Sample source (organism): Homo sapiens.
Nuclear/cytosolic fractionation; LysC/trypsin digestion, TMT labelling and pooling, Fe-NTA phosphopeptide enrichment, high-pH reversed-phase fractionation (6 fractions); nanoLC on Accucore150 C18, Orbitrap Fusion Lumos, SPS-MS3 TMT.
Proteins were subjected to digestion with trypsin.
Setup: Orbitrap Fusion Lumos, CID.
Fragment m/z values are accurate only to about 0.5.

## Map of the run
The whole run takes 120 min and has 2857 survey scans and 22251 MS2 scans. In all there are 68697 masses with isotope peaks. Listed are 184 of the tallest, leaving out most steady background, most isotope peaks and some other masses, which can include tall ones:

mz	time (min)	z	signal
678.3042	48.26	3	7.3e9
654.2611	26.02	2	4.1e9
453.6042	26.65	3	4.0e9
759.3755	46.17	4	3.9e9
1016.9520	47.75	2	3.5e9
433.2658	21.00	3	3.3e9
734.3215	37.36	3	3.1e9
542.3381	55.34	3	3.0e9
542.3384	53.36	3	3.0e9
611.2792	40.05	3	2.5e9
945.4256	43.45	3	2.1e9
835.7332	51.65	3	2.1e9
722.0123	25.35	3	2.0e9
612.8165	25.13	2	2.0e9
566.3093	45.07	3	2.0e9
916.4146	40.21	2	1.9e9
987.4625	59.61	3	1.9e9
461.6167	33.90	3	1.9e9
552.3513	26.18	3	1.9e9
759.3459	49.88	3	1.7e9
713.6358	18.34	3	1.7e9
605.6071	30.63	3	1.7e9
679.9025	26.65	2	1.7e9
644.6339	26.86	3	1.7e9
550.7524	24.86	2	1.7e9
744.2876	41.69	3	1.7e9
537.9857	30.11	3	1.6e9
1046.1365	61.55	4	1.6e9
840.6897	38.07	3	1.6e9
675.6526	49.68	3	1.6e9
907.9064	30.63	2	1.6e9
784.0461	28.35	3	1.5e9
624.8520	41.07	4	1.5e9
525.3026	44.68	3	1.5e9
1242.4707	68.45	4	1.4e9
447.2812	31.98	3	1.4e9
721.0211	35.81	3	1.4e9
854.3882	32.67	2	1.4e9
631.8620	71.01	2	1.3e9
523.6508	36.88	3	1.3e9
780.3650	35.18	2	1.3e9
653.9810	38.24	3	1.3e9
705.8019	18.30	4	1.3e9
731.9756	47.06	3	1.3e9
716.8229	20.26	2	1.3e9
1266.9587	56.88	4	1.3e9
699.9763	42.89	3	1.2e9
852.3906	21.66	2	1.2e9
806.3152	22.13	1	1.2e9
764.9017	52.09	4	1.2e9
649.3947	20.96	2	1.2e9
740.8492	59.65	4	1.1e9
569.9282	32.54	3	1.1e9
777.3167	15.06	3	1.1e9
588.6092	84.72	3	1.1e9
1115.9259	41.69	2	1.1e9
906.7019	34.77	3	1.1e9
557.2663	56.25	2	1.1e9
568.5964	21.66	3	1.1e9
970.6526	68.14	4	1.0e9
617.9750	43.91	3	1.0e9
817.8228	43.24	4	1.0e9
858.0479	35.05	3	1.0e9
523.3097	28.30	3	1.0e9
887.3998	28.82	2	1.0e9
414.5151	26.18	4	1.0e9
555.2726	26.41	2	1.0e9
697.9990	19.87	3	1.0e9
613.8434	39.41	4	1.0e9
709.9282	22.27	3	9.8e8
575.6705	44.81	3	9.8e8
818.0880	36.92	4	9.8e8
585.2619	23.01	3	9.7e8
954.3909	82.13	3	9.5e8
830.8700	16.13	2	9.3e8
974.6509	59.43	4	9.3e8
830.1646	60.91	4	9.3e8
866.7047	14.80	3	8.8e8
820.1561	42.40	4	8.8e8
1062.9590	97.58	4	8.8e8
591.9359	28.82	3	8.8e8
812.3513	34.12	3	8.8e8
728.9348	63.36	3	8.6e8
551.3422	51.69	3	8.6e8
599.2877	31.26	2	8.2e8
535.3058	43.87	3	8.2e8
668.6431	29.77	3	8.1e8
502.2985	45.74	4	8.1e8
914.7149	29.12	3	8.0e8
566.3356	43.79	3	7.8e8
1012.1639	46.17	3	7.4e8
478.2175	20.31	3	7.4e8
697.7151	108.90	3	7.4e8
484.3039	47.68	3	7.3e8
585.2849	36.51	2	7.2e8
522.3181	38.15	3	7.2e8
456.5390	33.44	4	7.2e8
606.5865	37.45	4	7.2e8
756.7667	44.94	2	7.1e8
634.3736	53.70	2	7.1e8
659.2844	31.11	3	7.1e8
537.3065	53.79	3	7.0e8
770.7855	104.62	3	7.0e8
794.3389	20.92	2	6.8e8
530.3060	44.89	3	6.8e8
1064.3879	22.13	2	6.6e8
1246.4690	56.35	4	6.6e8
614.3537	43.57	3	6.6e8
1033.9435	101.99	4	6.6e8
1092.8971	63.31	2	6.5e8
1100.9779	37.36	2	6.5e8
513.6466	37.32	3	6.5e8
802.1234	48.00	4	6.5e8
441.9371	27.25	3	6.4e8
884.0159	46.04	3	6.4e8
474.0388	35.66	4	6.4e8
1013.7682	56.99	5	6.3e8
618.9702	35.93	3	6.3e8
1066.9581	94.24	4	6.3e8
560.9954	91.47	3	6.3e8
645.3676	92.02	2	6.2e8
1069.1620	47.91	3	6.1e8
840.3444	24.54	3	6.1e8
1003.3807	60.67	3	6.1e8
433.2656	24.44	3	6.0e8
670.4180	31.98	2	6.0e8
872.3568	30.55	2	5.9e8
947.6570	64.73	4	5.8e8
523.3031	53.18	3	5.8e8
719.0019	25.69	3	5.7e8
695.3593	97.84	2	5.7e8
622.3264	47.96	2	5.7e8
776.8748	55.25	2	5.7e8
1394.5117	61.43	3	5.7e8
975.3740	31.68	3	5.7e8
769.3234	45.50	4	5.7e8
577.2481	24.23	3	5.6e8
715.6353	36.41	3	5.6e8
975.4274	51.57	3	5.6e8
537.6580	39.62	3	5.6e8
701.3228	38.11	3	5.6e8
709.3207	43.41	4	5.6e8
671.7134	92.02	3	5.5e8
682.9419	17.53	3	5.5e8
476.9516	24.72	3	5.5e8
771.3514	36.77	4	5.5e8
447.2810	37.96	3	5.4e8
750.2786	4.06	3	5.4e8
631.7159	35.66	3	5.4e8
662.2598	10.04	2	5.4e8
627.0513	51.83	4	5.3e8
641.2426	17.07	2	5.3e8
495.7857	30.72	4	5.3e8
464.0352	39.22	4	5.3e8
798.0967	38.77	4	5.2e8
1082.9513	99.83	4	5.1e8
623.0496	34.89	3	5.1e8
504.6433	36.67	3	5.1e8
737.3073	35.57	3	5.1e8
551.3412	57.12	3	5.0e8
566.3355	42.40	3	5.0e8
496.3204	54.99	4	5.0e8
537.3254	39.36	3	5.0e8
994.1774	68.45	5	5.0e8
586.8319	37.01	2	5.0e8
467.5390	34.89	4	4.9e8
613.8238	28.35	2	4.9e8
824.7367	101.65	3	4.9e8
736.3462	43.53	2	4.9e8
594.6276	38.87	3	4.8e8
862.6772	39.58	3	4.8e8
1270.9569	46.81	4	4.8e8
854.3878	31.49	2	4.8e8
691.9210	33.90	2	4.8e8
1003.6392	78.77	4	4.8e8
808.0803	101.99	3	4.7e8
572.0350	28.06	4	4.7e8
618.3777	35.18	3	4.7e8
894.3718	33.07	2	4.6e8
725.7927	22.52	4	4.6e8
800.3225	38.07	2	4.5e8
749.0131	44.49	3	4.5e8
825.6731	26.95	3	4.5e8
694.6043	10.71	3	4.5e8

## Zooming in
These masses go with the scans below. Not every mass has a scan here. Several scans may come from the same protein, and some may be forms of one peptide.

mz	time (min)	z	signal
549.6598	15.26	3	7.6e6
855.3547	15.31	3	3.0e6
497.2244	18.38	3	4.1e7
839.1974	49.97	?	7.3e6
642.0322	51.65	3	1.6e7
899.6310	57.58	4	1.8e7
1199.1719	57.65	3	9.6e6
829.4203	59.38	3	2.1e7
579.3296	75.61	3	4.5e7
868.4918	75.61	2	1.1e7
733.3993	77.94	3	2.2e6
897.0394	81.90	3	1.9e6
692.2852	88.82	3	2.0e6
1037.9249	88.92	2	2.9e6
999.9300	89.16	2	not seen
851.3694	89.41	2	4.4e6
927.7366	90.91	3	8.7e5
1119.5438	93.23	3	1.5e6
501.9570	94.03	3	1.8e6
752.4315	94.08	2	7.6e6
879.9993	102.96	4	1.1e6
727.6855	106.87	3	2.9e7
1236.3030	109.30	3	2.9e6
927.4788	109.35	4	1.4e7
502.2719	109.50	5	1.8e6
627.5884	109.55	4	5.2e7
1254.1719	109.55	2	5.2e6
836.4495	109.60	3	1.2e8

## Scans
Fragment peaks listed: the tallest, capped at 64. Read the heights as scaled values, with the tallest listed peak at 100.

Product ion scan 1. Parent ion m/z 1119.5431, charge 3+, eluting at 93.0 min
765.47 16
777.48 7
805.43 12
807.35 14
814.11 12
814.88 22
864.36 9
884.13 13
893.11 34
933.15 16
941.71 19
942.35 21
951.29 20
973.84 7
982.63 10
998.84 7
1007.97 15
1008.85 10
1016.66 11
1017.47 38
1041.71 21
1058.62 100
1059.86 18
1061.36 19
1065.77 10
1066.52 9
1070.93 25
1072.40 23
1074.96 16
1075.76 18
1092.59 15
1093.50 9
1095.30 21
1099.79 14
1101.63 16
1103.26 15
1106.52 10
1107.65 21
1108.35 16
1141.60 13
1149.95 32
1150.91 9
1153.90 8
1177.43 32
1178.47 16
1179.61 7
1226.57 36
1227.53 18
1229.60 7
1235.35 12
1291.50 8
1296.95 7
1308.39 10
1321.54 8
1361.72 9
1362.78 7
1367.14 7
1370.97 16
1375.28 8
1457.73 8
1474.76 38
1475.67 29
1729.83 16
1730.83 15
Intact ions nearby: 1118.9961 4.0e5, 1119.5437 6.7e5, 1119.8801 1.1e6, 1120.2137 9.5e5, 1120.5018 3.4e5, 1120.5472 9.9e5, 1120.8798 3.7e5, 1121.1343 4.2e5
Proposed peptide: [TMT6plex]-MQNGFGSPEPSLPGTPHS[Phospho]PAPPSGGTWK[TMT6plex]
Probability correct: 0.95
Protein: Zinc finger protein 687 (ZNF687, Q8N1G0)
Peak identities: 777.48 is y5, 1058.62 is y8 +PPS, 1226.57 is y10 +PA, 942.35 is y16²⁺, 998.84 is y17²⁺ +L, 807.35 is b5, 951.29 is b7 +GS, 1177.43 is b9 +PE, 1361.72 is b11 +PS, 1474.76 is b12 +L, 814.88 is b14²⁺ +PG, 1729.83 is b15 +T, 982.63 is b17²⁺ +PH, 1149.95 is b20²⁺ +S[Phospho]PA, 1457.73 is b12-NH3, 1017.47 is b18-H3PO4²⁺, 864.36 is y6 or b6, 893.11 is y16-H3PO4²⁺ or y15²⁺, 1065.77 is b19-H3PO4²⁺ or b18²⁺, 1178.47 is b9 13C, 1227.53 is y10 13C, 1362.78 is b11 13C, 1475.67 is b12 13C, 1730.83 is b15 13C

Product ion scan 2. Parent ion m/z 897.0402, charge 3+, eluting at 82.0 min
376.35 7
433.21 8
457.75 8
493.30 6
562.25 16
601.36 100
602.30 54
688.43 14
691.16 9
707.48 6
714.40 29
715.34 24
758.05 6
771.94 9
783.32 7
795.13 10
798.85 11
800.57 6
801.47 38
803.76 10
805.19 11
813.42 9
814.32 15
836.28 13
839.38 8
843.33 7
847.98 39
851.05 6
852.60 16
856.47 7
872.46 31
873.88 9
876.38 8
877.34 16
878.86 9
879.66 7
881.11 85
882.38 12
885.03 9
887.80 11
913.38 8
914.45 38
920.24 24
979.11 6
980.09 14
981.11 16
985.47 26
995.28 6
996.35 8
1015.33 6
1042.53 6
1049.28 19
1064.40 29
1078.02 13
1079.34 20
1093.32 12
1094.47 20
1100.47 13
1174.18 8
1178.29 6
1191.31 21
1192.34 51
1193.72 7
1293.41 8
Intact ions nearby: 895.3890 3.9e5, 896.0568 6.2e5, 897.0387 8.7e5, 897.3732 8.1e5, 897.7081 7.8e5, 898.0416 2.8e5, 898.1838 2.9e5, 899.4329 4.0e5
Proposed peptide: [TMT6plex]-SIEEILADS[Phospho]EDEEDNEEEER
Probability correct: 0.99
Protein: RRP12-like protein (RRP12, Q5JTH9)
Peak identities: 433.21 is y3 +EER, 562.25 is y4 +E, 691.16 is y5 +E, 805.19 is y6 +N, 920.24 is y7 +D, 1049.28 is y8 +E, 1178.29 is y9 +E, 1293.41 is y10 +D, 795.13 is y12²⁺ +S[Phospho]E, 852.60 is y13²⁺ +D, 688.43 is b4, 801.47 is b5 +I, 914.45 is b6 +L, 985.47 is b7 +A, 493.30 is b7²⁺, 1100.47 is b8 +D, 1064.40 is b16²⁺, 803.76 is y13-H3PO4²⁺, 839.38 is y14-H3PO4²⁺, 783.32 is b5-H2O, 707.48 is b11-H3PO4²⁺, 771.94 is b12-H3PO4²⁺, 836.28 is b13-H3PO4²⁺, 876.38 is b13-H2O²⁺, 1015.33 is b16-H3PO4²⁺

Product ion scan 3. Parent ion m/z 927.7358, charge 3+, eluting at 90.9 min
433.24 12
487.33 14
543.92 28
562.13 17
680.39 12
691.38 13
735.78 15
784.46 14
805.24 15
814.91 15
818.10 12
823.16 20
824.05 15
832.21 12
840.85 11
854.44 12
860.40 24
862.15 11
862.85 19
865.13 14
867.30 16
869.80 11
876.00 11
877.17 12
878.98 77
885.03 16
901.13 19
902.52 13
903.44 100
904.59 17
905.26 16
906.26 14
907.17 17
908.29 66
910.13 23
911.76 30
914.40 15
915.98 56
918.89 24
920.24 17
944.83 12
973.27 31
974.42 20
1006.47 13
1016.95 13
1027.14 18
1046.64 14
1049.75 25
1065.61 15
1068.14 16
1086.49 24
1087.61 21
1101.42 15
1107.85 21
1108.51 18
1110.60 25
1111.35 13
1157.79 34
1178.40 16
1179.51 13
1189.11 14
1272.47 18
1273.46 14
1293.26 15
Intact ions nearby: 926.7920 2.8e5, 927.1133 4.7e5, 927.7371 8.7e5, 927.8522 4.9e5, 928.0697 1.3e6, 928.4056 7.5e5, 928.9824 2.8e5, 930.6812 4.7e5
Relative to scan 2, this peptide measures about 92.09 Da heavier. Recurring here: that scan's y3, y4, y5, y6, y7, y9 and y10. Shifted by that mass, divided by the ion's charge: scan 2's b16²⁺ to 1110.60 (b18²⁺ here).
Proposed peptide: [TMT6plex]-GDSIEEILADSEDEEDNEEEER
Probability correct: 0.99
Protein: RRP12-like protein (RRP12, Q5JTH9)
Peak identities: 433.24 is y3 +EER, 562.13 is y4 +E, 691.38 is y5 +E, 805.24 is y6 +N, 920.24 is y7 +D, 1178.40 is y9 +EE, 1293.26 is y10 +D, 860.40 is b6, 973.27 is b7 +I, 1086.49 is b8 +L, 1157.79 is b9 +A, 1272.47 is b10 +D, 680.39 is b11²⁺ +S, 1110.60 is b18²⁺, 974.42 is b7 13C, 1179.51 is y9 13C, 1273.46 is b10 13C

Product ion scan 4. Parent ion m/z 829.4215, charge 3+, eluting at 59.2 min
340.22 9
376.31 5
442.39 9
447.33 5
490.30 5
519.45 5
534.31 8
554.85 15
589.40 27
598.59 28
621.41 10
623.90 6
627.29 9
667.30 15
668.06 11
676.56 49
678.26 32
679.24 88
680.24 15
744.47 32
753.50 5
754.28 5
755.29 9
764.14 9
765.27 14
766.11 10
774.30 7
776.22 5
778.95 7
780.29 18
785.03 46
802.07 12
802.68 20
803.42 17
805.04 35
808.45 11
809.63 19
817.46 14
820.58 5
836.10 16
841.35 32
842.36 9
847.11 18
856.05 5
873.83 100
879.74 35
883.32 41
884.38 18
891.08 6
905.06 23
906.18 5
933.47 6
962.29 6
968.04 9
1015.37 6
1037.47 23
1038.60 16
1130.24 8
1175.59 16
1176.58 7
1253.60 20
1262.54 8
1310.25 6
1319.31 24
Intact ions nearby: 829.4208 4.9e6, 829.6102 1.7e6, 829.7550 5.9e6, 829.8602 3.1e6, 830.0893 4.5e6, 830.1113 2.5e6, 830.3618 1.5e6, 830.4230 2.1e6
Proposed peptide: [TMT6plex]-FIHQQPQSSS[Phospho]PVYGSSAK[TMT6plex]
Probability correct: 0.70
Lower-ranked matches: [TMT6plex]-FIHQQPQS[Phospho]SSPVYGSSAK[TMT6plex], probability 0.15; [TMT6plex]-FIHQQPQSS[Phospho]SPVYGSSAK[TMT6plex], probability 0.10
Localization is not certain.
Protein: Paxillin (PXN, P49023)
Peak identities under the best match: 376.31 is y1 +K[TMT6plex], 447.33 is y2 +A, 534.31 is y3 +S, 621.41 is y4 +S, 678.26 is y5 +G, 841.35 is y6 +Y, 1037.47 is y8 +PV, 519.45 is y8²⁺, 802.68 is y13²⁺, 490.30 is b2 +[TMT6plex]-FI, 627.29 is b3 +H, 755.29 is b4 +Q, 883.32 is b5 +Q, 442.39 is b5²⁺, 554.85 is b7²⁺ +PQ, 598.59 is b8²⁺ +S, 905.06 is b13²⁺, 933.47 is b14²⁺ +G, 753.50 is y13-H3PO4²⁺, 817.46 is y14-H3PO4²⁺, 962.29 is b6-H2O, 676.56 is b10-H3PO4²⁺, 774.30 is b12-H3PO4²⁺, 856.05 is b13-H3PO4²⁺, 968.04 is b15-H2O²⁺, 842.36 is y6 13C, 1038.60 is y8 13C

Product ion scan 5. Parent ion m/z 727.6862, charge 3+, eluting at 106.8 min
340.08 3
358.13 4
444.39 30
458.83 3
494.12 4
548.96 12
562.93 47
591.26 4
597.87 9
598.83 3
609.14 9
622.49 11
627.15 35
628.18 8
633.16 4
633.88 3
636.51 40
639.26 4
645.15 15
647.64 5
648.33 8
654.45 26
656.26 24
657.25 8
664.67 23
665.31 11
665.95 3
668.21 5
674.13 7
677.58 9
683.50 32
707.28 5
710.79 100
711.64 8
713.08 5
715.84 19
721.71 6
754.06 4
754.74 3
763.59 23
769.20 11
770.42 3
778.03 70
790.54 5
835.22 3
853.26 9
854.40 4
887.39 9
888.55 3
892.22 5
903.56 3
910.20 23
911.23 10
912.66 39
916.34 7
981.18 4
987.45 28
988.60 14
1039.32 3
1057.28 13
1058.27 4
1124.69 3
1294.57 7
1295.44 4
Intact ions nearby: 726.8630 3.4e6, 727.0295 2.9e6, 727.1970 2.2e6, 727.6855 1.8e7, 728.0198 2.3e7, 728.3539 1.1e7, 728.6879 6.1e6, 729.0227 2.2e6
Proposed peptide: [TMT6plex]-TPLDLFAHFGPEPGDHSD
Probability correct: 0.99
Protein: Zinc finger protein 687 (ZNF687, Q8N1G0)
Peak identities: 358.13 is y3 +HSD, 627.15 is y6 +PGD, 853.26 is y8 +PE, 910.20 is y9 +G, 1057.28 is y10 +F, 597.87 is y11²⁺ +H, 633.16 is y12²⁺ +A, 763.59 is y14²⁺ +LF, 656.26 is b4, 916.34 is b6 +LF, 987.45 is b7 +A, 562.93 is b8²⁺ +H, 636.51 is b9²⁺ +F, 664.67 is b10²⁺ +G, 778.03 is b12²⁺ +PE, 912.66 is b15²⁺ +PGD, 654.45 is b16³⁺ +H, 683.50 is b17³⁺ +S, 340.08 is y3-H2O, 609.14 is y6-H2O, 835.22 is y8-H2O, 892.22 is y9-H2O, 1039.32 is y10-H2O, 628.18 is y6 13C, 657.25 is b4 13C, 854.40 is y8 13C, 911.23 is y9 13C, 988.60 is b7 13C, 1058.27 is y10 13C

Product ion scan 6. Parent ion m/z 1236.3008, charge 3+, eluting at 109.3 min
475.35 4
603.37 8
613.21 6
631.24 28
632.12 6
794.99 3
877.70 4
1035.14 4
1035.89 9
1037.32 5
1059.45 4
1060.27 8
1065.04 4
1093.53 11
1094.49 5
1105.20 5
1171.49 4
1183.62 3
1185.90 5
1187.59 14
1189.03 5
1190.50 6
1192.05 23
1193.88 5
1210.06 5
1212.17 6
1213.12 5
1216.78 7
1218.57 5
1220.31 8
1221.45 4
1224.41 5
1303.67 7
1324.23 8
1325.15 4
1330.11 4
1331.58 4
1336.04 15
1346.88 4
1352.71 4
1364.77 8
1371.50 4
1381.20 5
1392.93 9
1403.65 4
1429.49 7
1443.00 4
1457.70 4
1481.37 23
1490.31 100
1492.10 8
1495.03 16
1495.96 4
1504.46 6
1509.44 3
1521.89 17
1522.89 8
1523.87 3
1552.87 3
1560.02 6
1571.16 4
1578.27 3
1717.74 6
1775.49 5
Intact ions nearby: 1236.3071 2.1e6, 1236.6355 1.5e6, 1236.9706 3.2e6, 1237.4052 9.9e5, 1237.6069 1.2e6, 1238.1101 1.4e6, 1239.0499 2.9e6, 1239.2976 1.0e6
Proposed peptide: [TMT6plex]-TGSSS[Phospho]PPGGPPK[TMT6plex]PGSQLDSMLGSLQSDLNK[TMT6plex]
Probability correct: 0.70
Lower-ranked matches: [TMT6plex]-TGSS[Phospho]SPPGGPPK[TMT6plex]PGSQLDSMLGSLQSDLNK[TMT6plex], probability 0.15
Localization is not certain.
Protein: Paxillin (PXN, P49023)
Peak identities under the best match: 603.37 is y3 +LNK[TMT6plex], 1190.50 is y9, 1303.67 is y10 +L, 1521.89 is y12 +SM, 1060.27 is y18²⁺, 1336.04 is y21²⁺ +PPK[TMT6plex], 1392.93 is y23²⁺ +GG, 475.35 is b3 +[TMT6plex]-TGS, 1037.32 is b9, 1035.89 is b17²⁺, 1093.53 is b18²⁺ +D, 1495.03 is b26²⁺, 1552.87 is b27²⁺ +D, 631.24 is b5-H3PO4, 1210.06 is b21-H3PO4²⁺, 632.12 is b5-H3PO4 13C, 1522.89 is y12 13C

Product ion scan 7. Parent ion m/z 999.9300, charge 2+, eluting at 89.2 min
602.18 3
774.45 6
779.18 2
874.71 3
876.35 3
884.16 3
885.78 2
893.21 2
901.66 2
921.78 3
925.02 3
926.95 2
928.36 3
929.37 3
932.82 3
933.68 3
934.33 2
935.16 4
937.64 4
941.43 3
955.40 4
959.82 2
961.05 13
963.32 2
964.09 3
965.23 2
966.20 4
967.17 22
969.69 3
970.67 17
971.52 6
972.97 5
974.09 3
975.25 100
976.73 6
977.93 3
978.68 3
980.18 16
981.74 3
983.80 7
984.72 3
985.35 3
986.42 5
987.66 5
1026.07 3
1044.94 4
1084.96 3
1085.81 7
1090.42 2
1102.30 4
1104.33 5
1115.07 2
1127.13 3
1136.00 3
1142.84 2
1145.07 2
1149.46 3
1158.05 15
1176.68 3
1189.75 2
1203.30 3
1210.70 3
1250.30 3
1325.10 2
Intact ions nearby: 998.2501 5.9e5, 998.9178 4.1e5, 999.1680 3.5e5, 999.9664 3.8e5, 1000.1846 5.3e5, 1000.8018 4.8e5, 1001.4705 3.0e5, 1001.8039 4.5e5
Proposed peptide: unidentified

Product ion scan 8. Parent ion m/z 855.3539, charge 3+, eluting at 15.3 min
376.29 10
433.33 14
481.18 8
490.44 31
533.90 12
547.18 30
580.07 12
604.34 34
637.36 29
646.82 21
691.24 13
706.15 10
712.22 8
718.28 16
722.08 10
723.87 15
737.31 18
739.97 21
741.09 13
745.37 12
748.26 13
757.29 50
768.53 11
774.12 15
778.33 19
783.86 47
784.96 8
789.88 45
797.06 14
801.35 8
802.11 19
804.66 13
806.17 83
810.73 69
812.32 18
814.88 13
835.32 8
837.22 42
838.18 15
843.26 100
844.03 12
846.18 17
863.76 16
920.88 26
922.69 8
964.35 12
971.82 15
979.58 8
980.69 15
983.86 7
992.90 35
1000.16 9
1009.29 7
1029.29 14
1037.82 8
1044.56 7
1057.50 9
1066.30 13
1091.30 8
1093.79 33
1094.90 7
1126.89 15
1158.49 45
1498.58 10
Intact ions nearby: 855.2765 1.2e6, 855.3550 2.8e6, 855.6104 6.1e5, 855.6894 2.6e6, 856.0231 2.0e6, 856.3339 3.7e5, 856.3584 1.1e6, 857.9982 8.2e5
Proposed peptide: [Acetyl]-SDS[Phospho]PAGSNPRT[Phospho]PESSGSGSGGGGK[TMT6plex]
Probability correct: 0.80
Lower-ranked matches: [Acetyl]-SDS[Phospho]PAGSNPRTPESS[Phospho]GSGSGGGGK[TMT6plex], probability 0.05
Localization is not certain.
Protein: Zinc finger protein 703 (ZNF703, Q9H7S9)
Peak identities under the best match: 376.29 is y1 +K[TMT6plex], 433.33 is y2 +G, 490.44 is y3 +G, 547.18 is y4 +G, 604.34 is y5 +G, 691.24 is y6 +S, 748.26 is y7 +G, 835.32 is y8 +S, 533.90 is y11²⁺ +SSG, 646.82 is y13²⁺ +PE, 737.31 is y14²⁺ +T[Phospho], 863.76 is y16²⁺ +PR, 920.88 is y17²⁺ +N, 964.35 is y18²⁺ +S, 992.90 is y19²⁺ +G, 774.12 is y22³⁺ +S[Phospho]PA, 580.07 is b5, 1091.30 is b10, 1498.58 is b13 +T[Phospho]PE, 980.69 is b19²⁺, 1009.29 is b20²⁺ +G, 1037.82 is b21²⁺ +G, 983.86 is y19-H2O²⁺, 706.15 is b7-H2O, 971.82 is b19-H2O²⁺, 1057.50 is b22-H2O²⁺, 837.22 is b15²⁺ or b9-H3PO4, 1066.30 is b22²⁺ or y11

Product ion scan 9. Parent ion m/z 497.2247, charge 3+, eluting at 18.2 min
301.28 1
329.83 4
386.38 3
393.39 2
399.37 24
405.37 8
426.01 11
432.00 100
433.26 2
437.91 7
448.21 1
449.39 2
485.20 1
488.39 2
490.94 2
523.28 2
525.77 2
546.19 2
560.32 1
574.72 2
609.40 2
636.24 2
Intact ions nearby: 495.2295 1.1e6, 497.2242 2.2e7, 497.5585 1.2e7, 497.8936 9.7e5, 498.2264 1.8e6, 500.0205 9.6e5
Proposed peptide: unidentified

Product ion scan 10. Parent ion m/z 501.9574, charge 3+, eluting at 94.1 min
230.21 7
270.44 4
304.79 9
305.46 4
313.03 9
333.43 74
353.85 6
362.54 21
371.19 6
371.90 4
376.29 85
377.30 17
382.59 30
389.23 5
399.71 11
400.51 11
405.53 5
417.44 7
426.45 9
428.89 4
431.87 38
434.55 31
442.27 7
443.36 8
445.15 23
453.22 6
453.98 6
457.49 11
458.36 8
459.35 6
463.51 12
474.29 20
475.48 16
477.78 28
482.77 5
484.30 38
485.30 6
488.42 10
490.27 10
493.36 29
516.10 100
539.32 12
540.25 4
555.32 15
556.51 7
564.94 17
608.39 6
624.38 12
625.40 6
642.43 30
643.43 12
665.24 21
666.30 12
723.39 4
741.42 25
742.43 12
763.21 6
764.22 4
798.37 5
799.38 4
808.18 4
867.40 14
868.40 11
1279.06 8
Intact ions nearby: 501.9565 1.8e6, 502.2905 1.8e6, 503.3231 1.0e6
Proposed peptide: [TMT6plex]-VLISVGS[Phospho]YK[TMT6plex]
Probability correct: 0.99
Protein: Guanine nucleotide exchange protein SMCR8 (SMCR8, Q8TEV9)
Peak identities: 376.29 is y1 +K[TMT6plex], 539.32 is y2 +Y, 353.85 is y3²⁺ +S[Phospho], 763.21 is y4 +G, 382.59 is y4²⁺, 431.87 is y5²⁺ +V, 442.27 is b2 +[TMT6plex]-VL, 555.32 is b3 +I, 642.43 is b4 +S, 741.42 is b5 +V, 371.19 is b5²⁺, 798.37 is b6 +G, 399.71 is b6²⁺, 564.94 is b8²⁺ +S[Phospho]Y, 608.39 is y3-H3PO4, 304.79 is y3-H3PO4²⁺, 333.43 is y4-H3PO4²⁺, 426.45 is y6-H3PO4²⁺, 482.77 is y7-H3PO4²⁺, 624.38 is b4-H2O, 723.39 is b5-H2O, 434.55 is b7-H3PO4²⁺, 474.29 is b7-H2O²⁺, 516.10 is b8-H3PO4²⁺, 377.30 is y1 13C, 540.25 is y2 13C, 556.51 is b3 13C, 625.40 is b4-H2O 13C, 643.43 is b4 13C, 742.43 is b5 13C, 764.22 is y4 13C

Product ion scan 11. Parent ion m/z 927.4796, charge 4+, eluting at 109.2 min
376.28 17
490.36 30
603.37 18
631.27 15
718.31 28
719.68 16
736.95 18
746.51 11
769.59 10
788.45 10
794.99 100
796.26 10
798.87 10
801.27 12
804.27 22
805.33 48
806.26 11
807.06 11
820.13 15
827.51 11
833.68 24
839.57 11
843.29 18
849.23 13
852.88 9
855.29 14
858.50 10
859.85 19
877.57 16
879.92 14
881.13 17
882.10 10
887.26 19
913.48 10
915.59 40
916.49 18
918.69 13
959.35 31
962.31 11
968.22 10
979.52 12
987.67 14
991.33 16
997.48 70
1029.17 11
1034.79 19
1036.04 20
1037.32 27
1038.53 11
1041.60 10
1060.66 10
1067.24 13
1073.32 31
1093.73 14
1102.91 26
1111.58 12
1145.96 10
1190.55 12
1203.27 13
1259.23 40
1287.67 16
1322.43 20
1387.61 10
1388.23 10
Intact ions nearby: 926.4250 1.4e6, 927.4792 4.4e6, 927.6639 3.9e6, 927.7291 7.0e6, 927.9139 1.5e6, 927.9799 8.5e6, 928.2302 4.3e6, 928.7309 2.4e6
Proposed peptide: [TMT6plex]-TGSSS[Phospho]PPGGPPK[TMT6plex]PGSQLDSMLGSLQSDLNK[TMT6plex]
Probability correct: 0.60
Lower-ranked matches: [TMT6plex]-TGSS[Phospho]SPPGGPPK[TMT6plex]PGSQLDSMLGSLQSDLNK[TMT6plex], probability 0.20; [TMT6plex]-TGS[Phospho]SSPPGGPPK[TMT6plex]PGSQLDSMLGSLQSDLNK[TMT6plex], probability 0.15
Localization is not certain.
Protein: Paxillin (PXN, P49023)
Peak identities under the best match: 376.28 is y1 +K[TMT6plex], 490.36 is y2 +N, 603.37 is y3 +L, 718.31 is y4 +D, 805.33 is y5 +S, 1190.55 is y9, 1037.32 is b9, 794.99 is b12²⁺ +PPK[TMT6plex], 915.59 is b15²⁺ +PGS, 979.52 is b16²⁺ +Q, 1036.04 is b17²⁺ +L, 1093.73 is b18²⁺ +D, 1259.23 is b21²⁺ +SML, 1387.61 is b24²⁺ +GSL, 788.45 is y5-NH3, 631.27 is b5-H3PO4, 962.31 is b8-H2O, 1287.67 is b22²⁺ or y20²⁺, 806.26 is y5 13C

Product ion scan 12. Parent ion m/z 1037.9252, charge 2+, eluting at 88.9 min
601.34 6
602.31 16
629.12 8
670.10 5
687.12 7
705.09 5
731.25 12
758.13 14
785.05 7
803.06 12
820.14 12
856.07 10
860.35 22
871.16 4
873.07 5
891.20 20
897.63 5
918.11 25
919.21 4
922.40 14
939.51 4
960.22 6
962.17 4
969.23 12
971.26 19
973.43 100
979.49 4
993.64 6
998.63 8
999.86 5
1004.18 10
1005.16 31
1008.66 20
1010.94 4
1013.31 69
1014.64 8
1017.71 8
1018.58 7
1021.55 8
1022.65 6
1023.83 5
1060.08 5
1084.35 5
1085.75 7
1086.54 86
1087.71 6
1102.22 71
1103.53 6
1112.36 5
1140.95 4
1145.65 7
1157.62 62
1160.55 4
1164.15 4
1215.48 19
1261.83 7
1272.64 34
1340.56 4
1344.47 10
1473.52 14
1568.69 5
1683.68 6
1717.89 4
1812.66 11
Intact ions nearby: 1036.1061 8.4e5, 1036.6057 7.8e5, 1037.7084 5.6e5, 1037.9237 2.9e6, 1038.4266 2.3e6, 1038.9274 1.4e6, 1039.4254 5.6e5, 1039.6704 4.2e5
Relative to scan 3, this peptide measures about 706.35 Da lighter. The peaks in common include that scan's b6, b7, b8, b9 and b10.
Proposed peptide: [TMT6plex]-GDSIEEILADS[Phospho]EDEED
Probability correct: 0.99
Protein: RRP12-like protein (RRP12, Q5JTH9)
Peak identities: 803.06 is y6, 918.11 is y7 +D, 1102.22 is y9 +LA, 1215.48 is y10 +I, 1344.47 is y11 +E, 1473.52 is y12 +E, 602.31 is b4, 731.25 is b5 +E, 860.35 is b6 +E, 973.43 is b7 +I, 1086.54 is b8 +L, 1157.62 is b9 +A, 1272.64 is b10 +D, 1568.69 is b12 +S[Phospho]E, 1683.68 is b13 +D, 1812.66 is b14 +E, 705.09 is y6-H3PO4, 785.05 is y6-H2O, 820.14 is y7-H3PO4, 891.20 is y8-H3PO4, 971.26 is y8-H2O, 1004.18 is y9-H3PO4, 1084.35 is y9-H2O, 919.21 is y7 13C, 1087.71 is b8 13C

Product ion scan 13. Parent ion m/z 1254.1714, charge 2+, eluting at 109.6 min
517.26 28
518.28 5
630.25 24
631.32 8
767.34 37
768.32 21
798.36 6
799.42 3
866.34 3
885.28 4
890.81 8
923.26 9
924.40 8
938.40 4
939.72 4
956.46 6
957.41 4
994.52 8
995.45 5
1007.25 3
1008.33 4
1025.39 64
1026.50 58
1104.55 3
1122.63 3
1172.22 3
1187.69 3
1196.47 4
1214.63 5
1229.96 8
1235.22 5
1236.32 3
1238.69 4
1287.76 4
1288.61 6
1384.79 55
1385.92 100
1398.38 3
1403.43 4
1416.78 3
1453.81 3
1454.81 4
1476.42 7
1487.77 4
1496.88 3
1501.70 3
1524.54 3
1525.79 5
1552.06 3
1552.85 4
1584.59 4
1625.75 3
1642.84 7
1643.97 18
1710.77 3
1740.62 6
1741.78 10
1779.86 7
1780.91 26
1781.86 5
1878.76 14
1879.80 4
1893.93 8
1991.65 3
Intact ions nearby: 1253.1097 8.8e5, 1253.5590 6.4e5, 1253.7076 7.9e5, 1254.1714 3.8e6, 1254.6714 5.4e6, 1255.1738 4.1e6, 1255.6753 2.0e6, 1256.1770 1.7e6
Proposed peptide: [TMT6plex]-ATDIPASAS[Phospho]PPPVAGVPFFK[TMT6plex]
Probability correct: 0.99
Protein: Zinc finger protein 687 (ZNF687, Q8N1G0)
Peak identities: 767.34 is y4, 866.34 is y5 +V, 923.26 is y6 +G, 994.52 is y7 +A, 1287.76 is y10 +PPV, 1384.79 is y11 +P, 1780.91 is y15, 517.26 is b3 +[TMT6plex]-ATD, 630.25 is b4 +I, 798.36 is b6 +PA, 885.28 is b7 +S, 956.46 is b8 +A, 1584.59 is b14, 1740.62 is b16 +GV, 1453.81 is y12-H3PO4, 1779.86 is y16-H3PO4, 938.40 is b8-H2O, 1025.39 is b9-H3PO4, 1122.63 is b10-H3PO4, 1642.84 is b16-H3PO4, 890.81 is y15²⁺ or y16-H3PO4²⁺, 518.28 is b3 13C, 631.32 is b4 13C, 768.32 is y4 13C, 799.42 is b6 13C, 957.41 is b8 13C, 995.45 is y7 13C, 1454.81 is y12-H3PO4 13C, 1781.86 is y15 13C

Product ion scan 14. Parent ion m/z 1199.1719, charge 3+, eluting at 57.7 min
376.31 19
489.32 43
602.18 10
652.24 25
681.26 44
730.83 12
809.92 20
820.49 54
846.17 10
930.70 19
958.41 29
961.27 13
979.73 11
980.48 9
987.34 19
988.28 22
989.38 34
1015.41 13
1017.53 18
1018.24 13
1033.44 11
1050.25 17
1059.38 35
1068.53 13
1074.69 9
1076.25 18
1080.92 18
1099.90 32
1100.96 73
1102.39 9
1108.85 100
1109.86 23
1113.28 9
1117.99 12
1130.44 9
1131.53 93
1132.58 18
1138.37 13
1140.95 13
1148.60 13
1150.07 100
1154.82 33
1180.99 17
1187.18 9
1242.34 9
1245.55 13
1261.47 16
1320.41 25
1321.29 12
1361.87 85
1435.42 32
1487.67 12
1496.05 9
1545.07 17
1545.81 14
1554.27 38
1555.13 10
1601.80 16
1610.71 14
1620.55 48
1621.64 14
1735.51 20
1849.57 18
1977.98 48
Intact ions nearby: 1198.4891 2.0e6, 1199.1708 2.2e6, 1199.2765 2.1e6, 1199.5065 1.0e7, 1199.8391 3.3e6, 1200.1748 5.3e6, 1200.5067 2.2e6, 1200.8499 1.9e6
Proposed peptide: [TMT6plex]-GEADDEDDDEDGQDNQGTVTEGSS[Phospho]PAYLK[TMT6plex]
Probability correct: 0.95
Protein: Protein polybromo-1 (PBRM1, Q86U86)
Peak identities: 376.31 is y1 +K[TMT6plex], 489.32 is y2 +L, 652.24 is y3 +Y, 820.49 is y5 +PA, 987.34 is y6 +S[Phospho], 1074.69 is y7 +S, 1131.53 is y8 +G, 1361.87 is y10 +TE, 681.26 is y10²⁺, 730.83 is y11²⁺ +V, 809.92 is y13²⁺ +GT, 988.28 is y16²⁺ +DNQ, 1080.92 is y18²⁺ +GQ, 1138.37 is y19²⁺ +D, 602.18 is b4, 846.17 is b6 +DE, 961.27 is b7 +D, 1076.25 is b8 +D, 1320.41 is b10 +DE, 1435.42 is b11 +D, 1620.55 is b13 +GQ, 1735.51 is b14 +D, 1849.57 is b15 +N, 989.38 is b16²⁺ +Q, 1018.24 is b17²⁺ +G, 1068.53 is b18²⁺ +T, 1117.99 is b19²⁺ +V, 1261.47 is b22²⁺ +TEG, 1554.27 is b27²⁺, 1610.71 is b28²⁺ +L, 1033.44 is y8-H3PO4, 1059.38 is b18-H2O²⁺, 1108.85 is b19-H2O²⁺, 1545.07 is b27-H2O²⁺, 1601.80 is b28-H2O²⁺ or y13-NH3, 1132.58 is y8 13C, 1321.29 is b10 13C, 1621.64 is b13 13C

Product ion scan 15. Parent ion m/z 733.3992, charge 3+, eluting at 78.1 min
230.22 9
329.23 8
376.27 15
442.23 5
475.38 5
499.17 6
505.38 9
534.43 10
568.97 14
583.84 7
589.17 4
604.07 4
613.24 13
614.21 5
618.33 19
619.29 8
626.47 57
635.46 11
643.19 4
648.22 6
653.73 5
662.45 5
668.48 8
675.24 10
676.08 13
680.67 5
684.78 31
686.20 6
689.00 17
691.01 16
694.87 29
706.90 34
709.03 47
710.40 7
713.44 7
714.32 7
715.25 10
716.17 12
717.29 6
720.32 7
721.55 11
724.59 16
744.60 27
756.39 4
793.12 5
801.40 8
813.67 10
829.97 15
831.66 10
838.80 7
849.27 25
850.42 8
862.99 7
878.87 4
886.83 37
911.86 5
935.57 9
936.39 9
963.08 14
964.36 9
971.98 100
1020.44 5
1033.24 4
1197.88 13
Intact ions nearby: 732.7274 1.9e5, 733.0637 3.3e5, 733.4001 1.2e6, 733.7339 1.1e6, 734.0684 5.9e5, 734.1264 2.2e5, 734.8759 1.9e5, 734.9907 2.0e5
Proposed peptide: [TMT6plex]-VLGNPK[TMT6plex]S[Phospho]DEMNVK[TMT6plex]
Probability correct: 0.99
Protein: Myosin light polypeptide 6 (MYL6, P60660)
Peak identities: 376.27 is y1 +K[TMT6plex], 475.38 is y2 +V, 589.17 is y3 +N, 720.32 is y4 +M, 849.27 is y5 +E, 964.36 is y6 +D, 878.87 is y11²⁺, 935.57 is y12²⁺ +L, 329.23 is b1 +[TMT6plex]-V, 442.23 is b2 +L, 499.17 is b3 +G, 613.24 is b4 +N, 710.40 is b5 +P, 534.43 is b6²⁺ +K[TMT6plex], 675.24 is b8²⁺ +S[Phospho]D, 911.86 is b12²⁺, 801.40 is y10-H3PO4²⁺, 829.97 is y11-H3PO4²⁺, 886.83 is y12-H3PO4²⁺, 568.97 is b7-H3PO4²⁺, 626.47 is b8-H3PO4²⁺, 691.01 is b9-H3PO4²⁺, 756.39 is b10-H3PO4²⁺, 813.67 is b11-H3PO4²⁺, 862.99 is b12-H3PO4²⁺, 744.60 is y8²⁺ or y9-H3PO4²⁺, 614.21 is b4 13C

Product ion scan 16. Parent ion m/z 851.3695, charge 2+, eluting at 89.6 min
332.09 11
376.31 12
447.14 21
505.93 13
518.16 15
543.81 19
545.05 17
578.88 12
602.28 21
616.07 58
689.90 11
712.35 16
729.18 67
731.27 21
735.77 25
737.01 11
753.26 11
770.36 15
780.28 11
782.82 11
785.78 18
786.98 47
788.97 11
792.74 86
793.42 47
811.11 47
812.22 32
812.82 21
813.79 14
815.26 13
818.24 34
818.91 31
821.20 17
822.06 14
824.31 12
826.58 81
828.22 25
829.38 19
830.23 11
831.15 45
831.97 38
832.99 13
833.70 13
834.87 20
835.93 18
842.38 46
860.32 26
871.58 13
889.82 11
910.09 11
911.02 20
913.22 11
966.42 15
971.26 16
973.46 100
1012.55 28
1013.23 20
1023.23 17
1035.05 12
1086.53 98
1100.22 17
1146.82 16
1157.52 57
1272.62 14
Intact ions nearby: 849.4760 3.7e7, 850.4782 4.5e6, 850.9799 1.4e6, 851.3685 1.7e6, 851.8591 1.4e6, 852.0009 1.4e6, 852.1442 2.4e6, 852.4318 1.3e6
Relative to scan 12, this peptide measures about 373.11 Da lighter. The peaks in common include that scan's b4, b5, b6, b7, b8, b9 and b10. Shifted by that mass: scan 12's y7 to 545.05 (y4 here), y9 to 729.18 (y6 here), y11 to 971.26 (y8 here), y12 to 1100.22 (y9 here).
Proposed peptide: [TMT6plex]-GDSIEEILADS[Phospho]ED
Probability correct: 0.99
Protein: RRP12-like protein (RRP12, Q5JTH9)
Peak identities: 545.05 is y4, 616.07 is y5 +A, 729.18 is y6 +L, 971.26 is y8 +EI, 1100.22 is y9 +E, 602.28 is b4, 731.27 is b5 +E, 860.32 is b6 +E, 973.46 is b7 +I, 1086.53 is b8 +L, 1157.52 is b9 +A, 1272.62 is b10 +D, 332.09 is y3-H3PO4, 447.14 is y4-H3PO4, 518.16 is y5-H3PO4

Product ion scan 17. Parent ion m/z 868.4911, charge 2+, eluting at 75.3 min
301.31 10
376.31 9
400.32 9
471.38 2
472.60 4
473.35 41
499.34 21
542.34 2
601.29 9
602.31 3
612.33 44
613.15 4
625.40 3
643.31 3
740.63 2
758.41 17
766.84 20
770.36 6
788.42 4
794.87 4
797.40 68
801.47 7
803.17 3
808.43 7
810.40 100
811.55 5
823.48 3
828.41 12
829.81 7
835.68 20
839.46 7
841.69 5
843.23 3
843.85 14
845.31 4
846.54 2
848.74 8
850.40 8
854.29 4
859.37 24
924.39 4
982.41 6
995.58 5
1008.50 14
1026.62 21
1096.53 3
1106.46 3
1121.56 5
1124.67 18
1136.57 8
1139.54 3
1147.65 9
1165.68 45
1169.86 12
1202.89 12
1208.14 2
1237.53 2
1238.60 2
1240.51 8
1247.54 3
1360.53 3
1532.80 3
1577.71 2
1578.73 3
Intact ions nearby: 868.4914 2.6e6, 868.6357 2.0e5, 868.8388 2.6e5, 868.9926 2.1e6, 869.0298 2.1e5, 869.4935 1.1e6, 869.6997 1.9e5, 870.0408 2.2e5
Proposed peptide: [TMT6plex]-AVVLPGGTATS[Phospho]PK[TMT6plex]
Probability correct: 0.98
Protein: Zinc finger protein 687 (ZNF687, Q8N1G0)
Peak identities: 376.31 is y1 +K[TMT6plex], 473.35 is y2 +P, 1124.67 is y9, 1237.53 is y10 +L, 301.31 is b1 +[TMT6plex]-A, 400.32 is b2 +V, 499.34 is b3 +V, 612.33 is b4 +L, 823.48 is b7 +PGG, 995.58 is b9 +TA, 1096.53 is b10 +T, 542.34 is y3-H3PO4, 643.31 is y4-H3PO4, 1026.62 is y9-H3PO4, 1106.46 is y9-H2O, 1139.54 is y10-H3PO4, 1165.68 is b11-H3PO4, 471.38 is a3, 859.37 is prec-H2O²⁺, 613.15 is b4 13C

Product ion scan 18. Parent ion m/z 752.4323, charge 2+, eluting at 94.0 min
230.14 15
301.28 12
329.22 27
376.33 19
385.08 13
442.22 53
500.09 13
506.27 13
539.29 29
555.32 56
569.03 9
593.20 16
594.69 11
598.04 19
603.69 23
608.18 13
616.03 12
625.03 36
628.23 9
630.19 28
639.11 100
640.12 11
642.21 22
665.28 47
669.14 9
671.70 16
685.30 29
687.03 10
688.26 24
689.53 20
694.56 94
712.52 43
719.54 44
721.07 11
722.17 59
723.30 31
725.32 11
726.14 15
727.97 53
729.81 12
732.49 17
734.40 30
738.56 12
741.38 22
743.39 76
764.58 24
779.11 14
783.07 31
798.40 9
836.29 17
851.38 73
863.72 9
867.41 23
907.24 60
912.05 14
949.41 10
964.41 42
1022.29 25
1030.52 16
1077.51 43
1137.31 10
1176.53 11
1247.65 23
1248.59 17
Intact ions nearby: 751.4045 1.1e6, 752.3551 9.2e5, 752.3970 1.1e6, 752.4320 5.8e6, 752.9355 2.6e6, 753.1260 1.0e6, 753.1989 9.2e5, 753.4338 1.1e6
The same neutral mass as scan 10, in a different charge state and at about the same time. Recurring here: that scan's b2, b3, b4, b5, b6, y1 and y2.
Proposed peptide: [TMT6plex]-VLISVGS[Phospho]YK[TMT6plex]
Probability correct: 0.99
Protein: Guanine nucleotide exchange protein SMCR8 (SMCR8, Q8TEV9)
Peak identities: 376.33 is y1 +K[TMT6plex], 539.29 is y2 +Y, 949.41 is y6, 329.22 is b1 +[TMT6plex]-V, 442.22 is b2 +L, 555.32 is b3 +I, 642.21 is b4 +S, 741.38 is b5 +V, 798.40 is b6 +G, 608.18 is y3-H3PO4, 688.26 is y3-H2O, 665.28 is y4-H3PO4, 764.58 is y5-H3PO4, 851.38 is y6-H3PO4, 964.41 is y7-H3PO4, 1077.51 is y8-H3PO4, 867.41 is b7-H3PO4, 1030.52 is b8-H3PO4, 301.28 is a1, 743.39 is prec-H2O²⁺

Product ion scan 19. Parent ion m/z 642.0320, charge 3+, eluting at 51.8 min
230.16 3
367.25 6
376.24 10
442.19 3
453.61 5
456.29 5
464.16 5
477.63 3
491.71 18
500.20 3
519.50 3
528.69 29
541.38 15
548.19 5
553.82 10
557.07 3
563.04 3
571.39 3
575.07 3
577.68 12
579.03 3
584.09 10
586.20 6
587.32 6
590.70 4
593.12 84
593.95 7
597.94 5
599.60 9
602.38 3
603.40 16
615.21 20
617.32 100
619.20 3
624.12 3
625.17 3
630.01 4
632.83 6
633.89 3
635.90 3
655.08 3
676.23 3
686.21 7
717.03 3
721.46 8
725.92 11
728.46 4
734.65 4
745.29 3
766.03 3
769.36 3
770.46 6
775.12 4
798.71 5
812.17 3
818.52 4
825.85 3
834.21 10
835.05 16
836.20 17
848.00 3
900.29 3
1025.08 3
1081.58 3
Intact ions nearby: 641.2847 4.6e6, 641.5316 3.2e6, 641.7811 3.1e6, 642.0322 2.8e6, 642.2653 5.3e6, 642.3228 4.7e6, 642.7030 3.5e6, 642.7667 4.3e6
Proposed peptide: [TMT6plex]-K[TMT6plex]GPGLAVQS[Phospho]GDK[TMT6plex]
Probability correct: 0.99
Protein: RNA-binding protein 14 (RBM14, Q96PK6)
Peak identities: 376.24 is y1 +K[TMT6plex], 548.19 is y3 +GD, 587.32 is b1 +[TMT6plex]-K[TMT6plex], 491.71 is b6²⁺, 1081.58 is b7 +V, 541.38 is b7²⁺, 775.12 is b11²⁺, 617.32 is y4-H3PO4, 745.29 is y5-H3PO4, 725.92 is b11-H3PO4²⁺

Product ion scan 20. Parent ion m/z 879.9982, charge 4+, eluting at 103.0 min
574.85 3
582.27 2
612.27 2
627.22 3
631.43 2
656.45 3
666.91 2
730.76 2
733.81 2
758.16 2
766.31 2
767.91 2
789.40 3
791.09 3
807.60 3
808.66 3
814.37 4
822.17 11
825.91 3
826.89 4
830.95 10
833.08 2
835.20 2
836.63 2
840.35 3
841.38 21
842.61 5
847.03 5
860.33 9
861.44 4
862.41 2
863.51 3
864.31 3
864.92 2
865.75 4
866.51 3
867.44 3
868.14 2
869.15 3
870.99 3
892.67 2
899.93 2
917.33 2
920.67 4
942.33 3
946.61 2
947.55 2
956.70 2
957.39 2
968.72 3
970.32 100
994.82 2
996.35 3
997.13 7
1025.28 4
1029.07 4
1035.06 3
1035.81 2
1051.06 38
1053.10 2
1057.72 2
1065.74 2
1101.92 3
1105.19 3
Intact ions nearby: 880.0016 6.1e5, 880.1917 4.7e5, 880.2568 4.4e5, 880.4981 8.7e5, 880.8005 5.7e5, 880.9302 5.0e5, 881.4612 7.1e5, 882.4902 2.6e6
Proposed peptide: [TMT6plex]-K[TMT6plex]S[Phospho]PLALLAQTC[Carbamidomethyl]SQIGK[TMT6plex]PDPPPSSK[TMT6plex]
Probability correct: 0.99
Protein: Zinc finger protein 703 (ZNF703, Q9H7S9)
Peak identities: 841.38 is y6, 656.45 is b2-H3PO4, 860.33 is b18-H3PO4³⁺

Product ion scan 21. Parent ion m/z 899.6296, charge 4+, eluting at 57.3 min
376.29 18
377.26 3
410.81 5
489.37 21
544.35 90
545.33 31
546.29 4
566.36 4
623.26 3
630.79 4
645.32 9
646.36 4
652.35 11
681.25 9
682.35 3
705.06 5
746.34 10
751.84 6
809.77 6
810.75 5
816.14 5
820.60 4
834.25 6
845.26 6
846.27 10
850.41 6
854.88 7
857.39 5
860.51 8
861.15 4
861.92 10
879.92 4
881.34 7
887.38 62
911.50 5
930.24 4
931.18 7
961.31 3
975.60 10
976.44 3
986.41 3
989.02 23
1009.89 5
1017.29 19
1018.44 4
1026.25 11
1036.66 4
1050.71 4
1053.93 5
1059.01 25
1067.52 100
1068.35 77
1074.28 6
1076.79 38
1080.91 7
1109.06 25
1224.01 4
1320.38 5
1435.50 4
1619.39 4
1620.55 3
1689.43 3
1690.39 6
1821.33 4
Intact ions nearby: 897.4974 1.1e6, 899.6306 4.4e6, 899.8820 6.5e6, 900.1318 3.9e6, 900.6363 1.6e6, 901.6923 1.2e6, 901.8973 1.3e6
The same neutral mass as scan 14, in a different charge state and at about the same time. Shared peaks include that scan's b10, b11, y1, y2, y3, y5, y10²⁺ and y18²⁺.
Proposed peptide: [TMT6plex]-GEADDEDDDEDGQDNQGTVTEGSS[Phospho]PAYLK[TMT6plex]
Probability correct: 0.80
Lower-ranked matches: [TMT6plex]-GEADDEDDDEDGQDNQGTVTEGS[Phospho]SPAYLK[TMT6plex], probability 0.15
Localization is not certain.
Protein: Protein polybromo-1 (PBRM1, Q86U86)
Peak identities under the best match: 376.29 is y1 +K[TMT6plex], 489.37 is y2 +L, 652.35 is y3 +Y, 820.60 is y5 +PA, 410.81 is y5²⁺, 566.36 is y8²⁺ +GSS[Phospho], 630.79 is y9²⁺ +E, 681.25 is y10²⁺ +T, 931.18 is y15²⁺, 1080.91 is y18²⁺ +GQD, 846.27 is b6, 961.31 is b7 +D, 1320.38 is b10 +DDE, 1435.50 is b11 +D, 1109.06 is b19-H2O²⁺, 1224.01 is b21-H2O²⁺, 377.26 is y1 13C

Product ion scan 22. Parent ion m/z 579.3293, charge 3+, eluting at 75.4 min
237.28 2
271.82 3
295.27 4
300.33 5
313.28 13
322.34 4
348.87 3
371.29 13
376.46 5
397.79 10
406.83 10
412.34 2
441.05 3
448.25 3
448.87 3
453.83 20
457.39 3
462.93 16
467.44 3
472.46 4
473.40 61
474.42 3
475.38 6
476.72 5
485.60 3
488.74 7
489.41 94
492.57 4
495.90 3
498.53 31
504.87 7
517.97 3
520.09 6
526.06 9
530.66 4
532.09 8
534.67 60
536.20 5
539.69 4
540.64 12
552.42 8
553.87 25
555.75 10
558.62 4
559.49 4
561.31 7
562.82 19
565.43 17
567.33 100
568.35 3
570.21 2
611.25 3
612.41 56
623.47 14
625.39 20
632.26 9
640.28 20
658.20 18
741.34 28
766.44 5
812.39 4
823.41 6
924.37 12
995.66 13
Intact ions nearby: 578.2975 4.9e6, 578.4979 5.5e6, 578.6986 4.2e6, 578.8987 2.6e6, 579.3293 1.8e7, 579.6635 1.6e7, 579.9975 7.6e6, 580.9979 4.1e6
Same neutral mass as scan 17, in a different charge state and at about the same time. Shared peaks include that scan's b4, b7, b9 and y2.
Proposed peptide: [TMT6plex]-AVVLPGGTATS[Phospho]PK[TMT6plex]
Probability correct: 0.98
Protein: Zinc finger protein 687 (ZNF687, Q8N1G0)
Peak identities: 473.40 is y2 +PK[TMT6plex], 640.28 is y3 +S[Phospho], 741.34 is y4 +T, 371.29 is y4²⁺, 812.39 is y5 +A, 406.83 is y5²⁺, 457.39 is y6²⁺ +T, 562.82 is y9²⁺ +PGG, 612.41 is b4, 766.44 is b6 +PG, 823.41 is b7 +G, 412.34 is b7²⁺, 462.93 is b8²⁺ +T, 995.66 is b9 +A, 498.53 is b9²⁺, 271.82 is y3-H3PO4²⁺, 322.34 is y4-H3PO4²⁺, 553.87 is y9-H2O²⁺, 453.83 is b8-H2O²⁺, 489.41 is b9-H2O²⁺, 623.47 is b11-H2O²⁺, 632.26 is b11²⁺ or b12-H3PO4²⁺, 474.42 is y2 13C

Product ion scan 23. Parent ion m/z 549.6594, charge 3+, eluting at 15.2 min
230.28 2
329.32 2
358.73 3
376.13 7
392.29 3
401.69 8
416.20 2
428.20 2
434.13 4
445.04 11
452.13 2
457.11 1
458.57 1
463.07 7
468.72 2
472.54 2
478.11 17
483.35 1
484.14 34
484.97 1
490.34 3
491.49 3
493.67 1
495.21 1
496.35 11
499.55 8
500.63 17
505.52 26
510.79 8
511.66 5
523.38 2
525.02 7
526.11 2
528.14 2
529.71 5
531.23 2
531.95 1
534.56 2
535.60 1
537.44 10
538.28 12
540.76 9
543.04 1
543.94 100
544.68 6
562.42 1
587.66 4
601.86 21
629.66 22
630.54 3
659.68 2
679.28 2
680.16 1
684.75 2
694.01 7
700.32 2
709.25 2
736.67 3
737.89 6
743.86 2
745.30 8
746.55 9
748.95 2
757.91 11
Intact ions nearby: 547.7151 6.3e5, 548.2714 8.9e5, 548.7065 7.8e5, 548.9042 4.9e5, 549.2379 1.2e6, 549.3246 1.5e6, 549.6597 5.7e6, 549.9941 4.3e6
Proposed peptide: unknown

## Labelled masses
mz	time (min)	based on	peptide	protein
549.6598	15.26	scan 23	unlabelled	-
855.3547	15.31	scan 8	[Acetyl]-SDS[Phospho]PAGSNPRT[Phospho]PESSGSGSGGGGK[TMT6plex] (site uncertain)	ZNF703
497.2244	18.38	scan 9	unlabelled	-
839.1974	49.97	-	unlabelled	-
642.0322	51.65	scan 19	[TMT6plex]-K[TMT6plex]GPGLAVQS[Phospho]GDK[TMT6plex]	RBM14
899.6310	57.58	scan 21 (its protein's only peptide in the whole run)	[TMT6plex]-GEADDEDDDEDGQDNQGTVTEGSS[Phospho]PAYLK[TMT6plex] (site uncertain)	PBRM1 (rests on one peptide)
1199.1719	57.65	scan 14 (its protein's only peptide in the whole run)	[TMT6plex]-GEADDEDDDEDGQDNQGTVTEGSS[Phospho]PAYLK[TMT6plex]	PBRM1 (rests on one peptide)
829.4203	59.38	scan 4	[TMT6plex]-FIHQQPQSSS[Phospho]PVYGSSAK[TMT6plex] (site uncertain)	PXN
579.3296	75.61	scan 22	[TMT6plex]-AVVLPGGTATS[Phospho]PK[TMT6plex]	ZNF687
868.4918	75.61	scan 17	[TMT6plex]-AVVLPGGTATS[Phospho]PK[TMT6plex]	ZNF687
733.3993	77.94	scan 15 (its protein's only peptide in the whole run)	[TMT6plex]-VLGNPK[TMT6plex]S[Phospho]DEMNVK[TMT6plex]	MYL6 (rests on one peptide)
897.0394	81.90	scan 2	[TMT6plex]-SIEEILADS[Phospho]EDEEDNEEEER	RRP12
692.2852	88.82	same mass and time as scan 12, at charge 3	[TMT6plex]-GDSIEEILADS[Phospho]EDEED	RRP12
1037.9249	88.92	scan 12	[TMT6plex]-GDSIEEILADS[Phospho]EDEED	RRP12
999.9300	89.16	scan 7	unlabelled	-
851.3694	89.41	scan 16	[TMT6plex]-GDSIEEILADS[Phospho]ED	RRP12
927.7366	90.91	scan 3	[TMT6plex]-GDSIEEILADSEDEEDNEEEER	RRP12
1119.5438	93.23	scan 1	[TMT6plex]-MQNGFGSPEPSLPGTPHS[Phospho]PAPPSGGTWK[TMT6plex]	ZNF687
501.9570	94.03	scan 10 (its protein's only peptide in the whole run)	[TMT6plex]-VLISVGS[Phospho]YK[TMT6plex]	SMCR8 (rests on one peptide)
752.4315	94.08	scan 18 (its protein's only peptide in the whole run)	[TMT6plex]-VLISVGS[Phospho]YK[TMT6plex]	SMCR8 (rests on one peptide)
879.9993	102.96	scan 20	[TMT6plex]-K[TMT6plex]S[Phospho]PLALLAQTC[Carbamidomethyl]SQIGK[TMT6plex]PDPPPSSK[TMT6plex]	ZNF703
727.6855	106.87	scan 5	[TMT6plex]-TPLDLFAHFGPEPGDHSD	ZNF687
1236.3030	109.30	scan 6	[TMT6plex]-TGSSS[Phospho]PPGGPPK[TMT6plex]PGSQLDSMLGSLQSDLNK[TMT6plex] (site uncertain)	PXN
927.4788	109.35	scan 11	[TMT6plex]-TGSSS[Phospho]PPGGPPK[TMT6plex]PGSQLDSMLGSLQSDLNK[TMT6plex] (site uncertain)	PXN
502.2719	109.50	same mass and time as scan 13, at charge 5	[TMT6plex]-ATDIPASAS[Phospho]PPPVAGVPFFK[TMT6plex]	ZNF687
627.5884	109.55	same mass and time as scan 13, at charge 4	[TMT6plex]-ATDIPASAS[Phospho]PPPVAGVPFFK[TMT6plex]	ZNF687
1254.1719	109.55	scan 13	[TMT6plex]-ATDIPASAS[Phospho]PPPVAGVPFFK[TMT6plex]	ZNF687
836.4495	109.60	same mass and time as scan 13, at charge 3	[TMT6plex]-ATDIPASAS[Phospho]PPPVAGVPFFK[TMT6plex]	ZNF687

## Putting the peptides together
- Scans 1, 5, 13, 17 and 22: 4 peptides of Zinc finger protein 687 (ZNF687, Q8N1G0). These scans cover residues 123-150, 158-175, 245-264 and 423-435 of its 1237 residues.
- Scans 2, 3, 12 and 16: 4 peptides of RRP12-like protein (RRP12, Q5JTH9). These scans cover residues 1070-1091 of its 1297 residues.
- Scans 4, 6 and 11: 2 peptides of Paxillin (PXN, P49023). These scans cover residues 76-93 and 318-347 of its 591 residues.
- Scans 8 and 20: 2 peptides of Zinc finger protein 703 (ZNF703, Q9H7S9). These scans cover residues 2-25 and 86-109 of its 590 residues.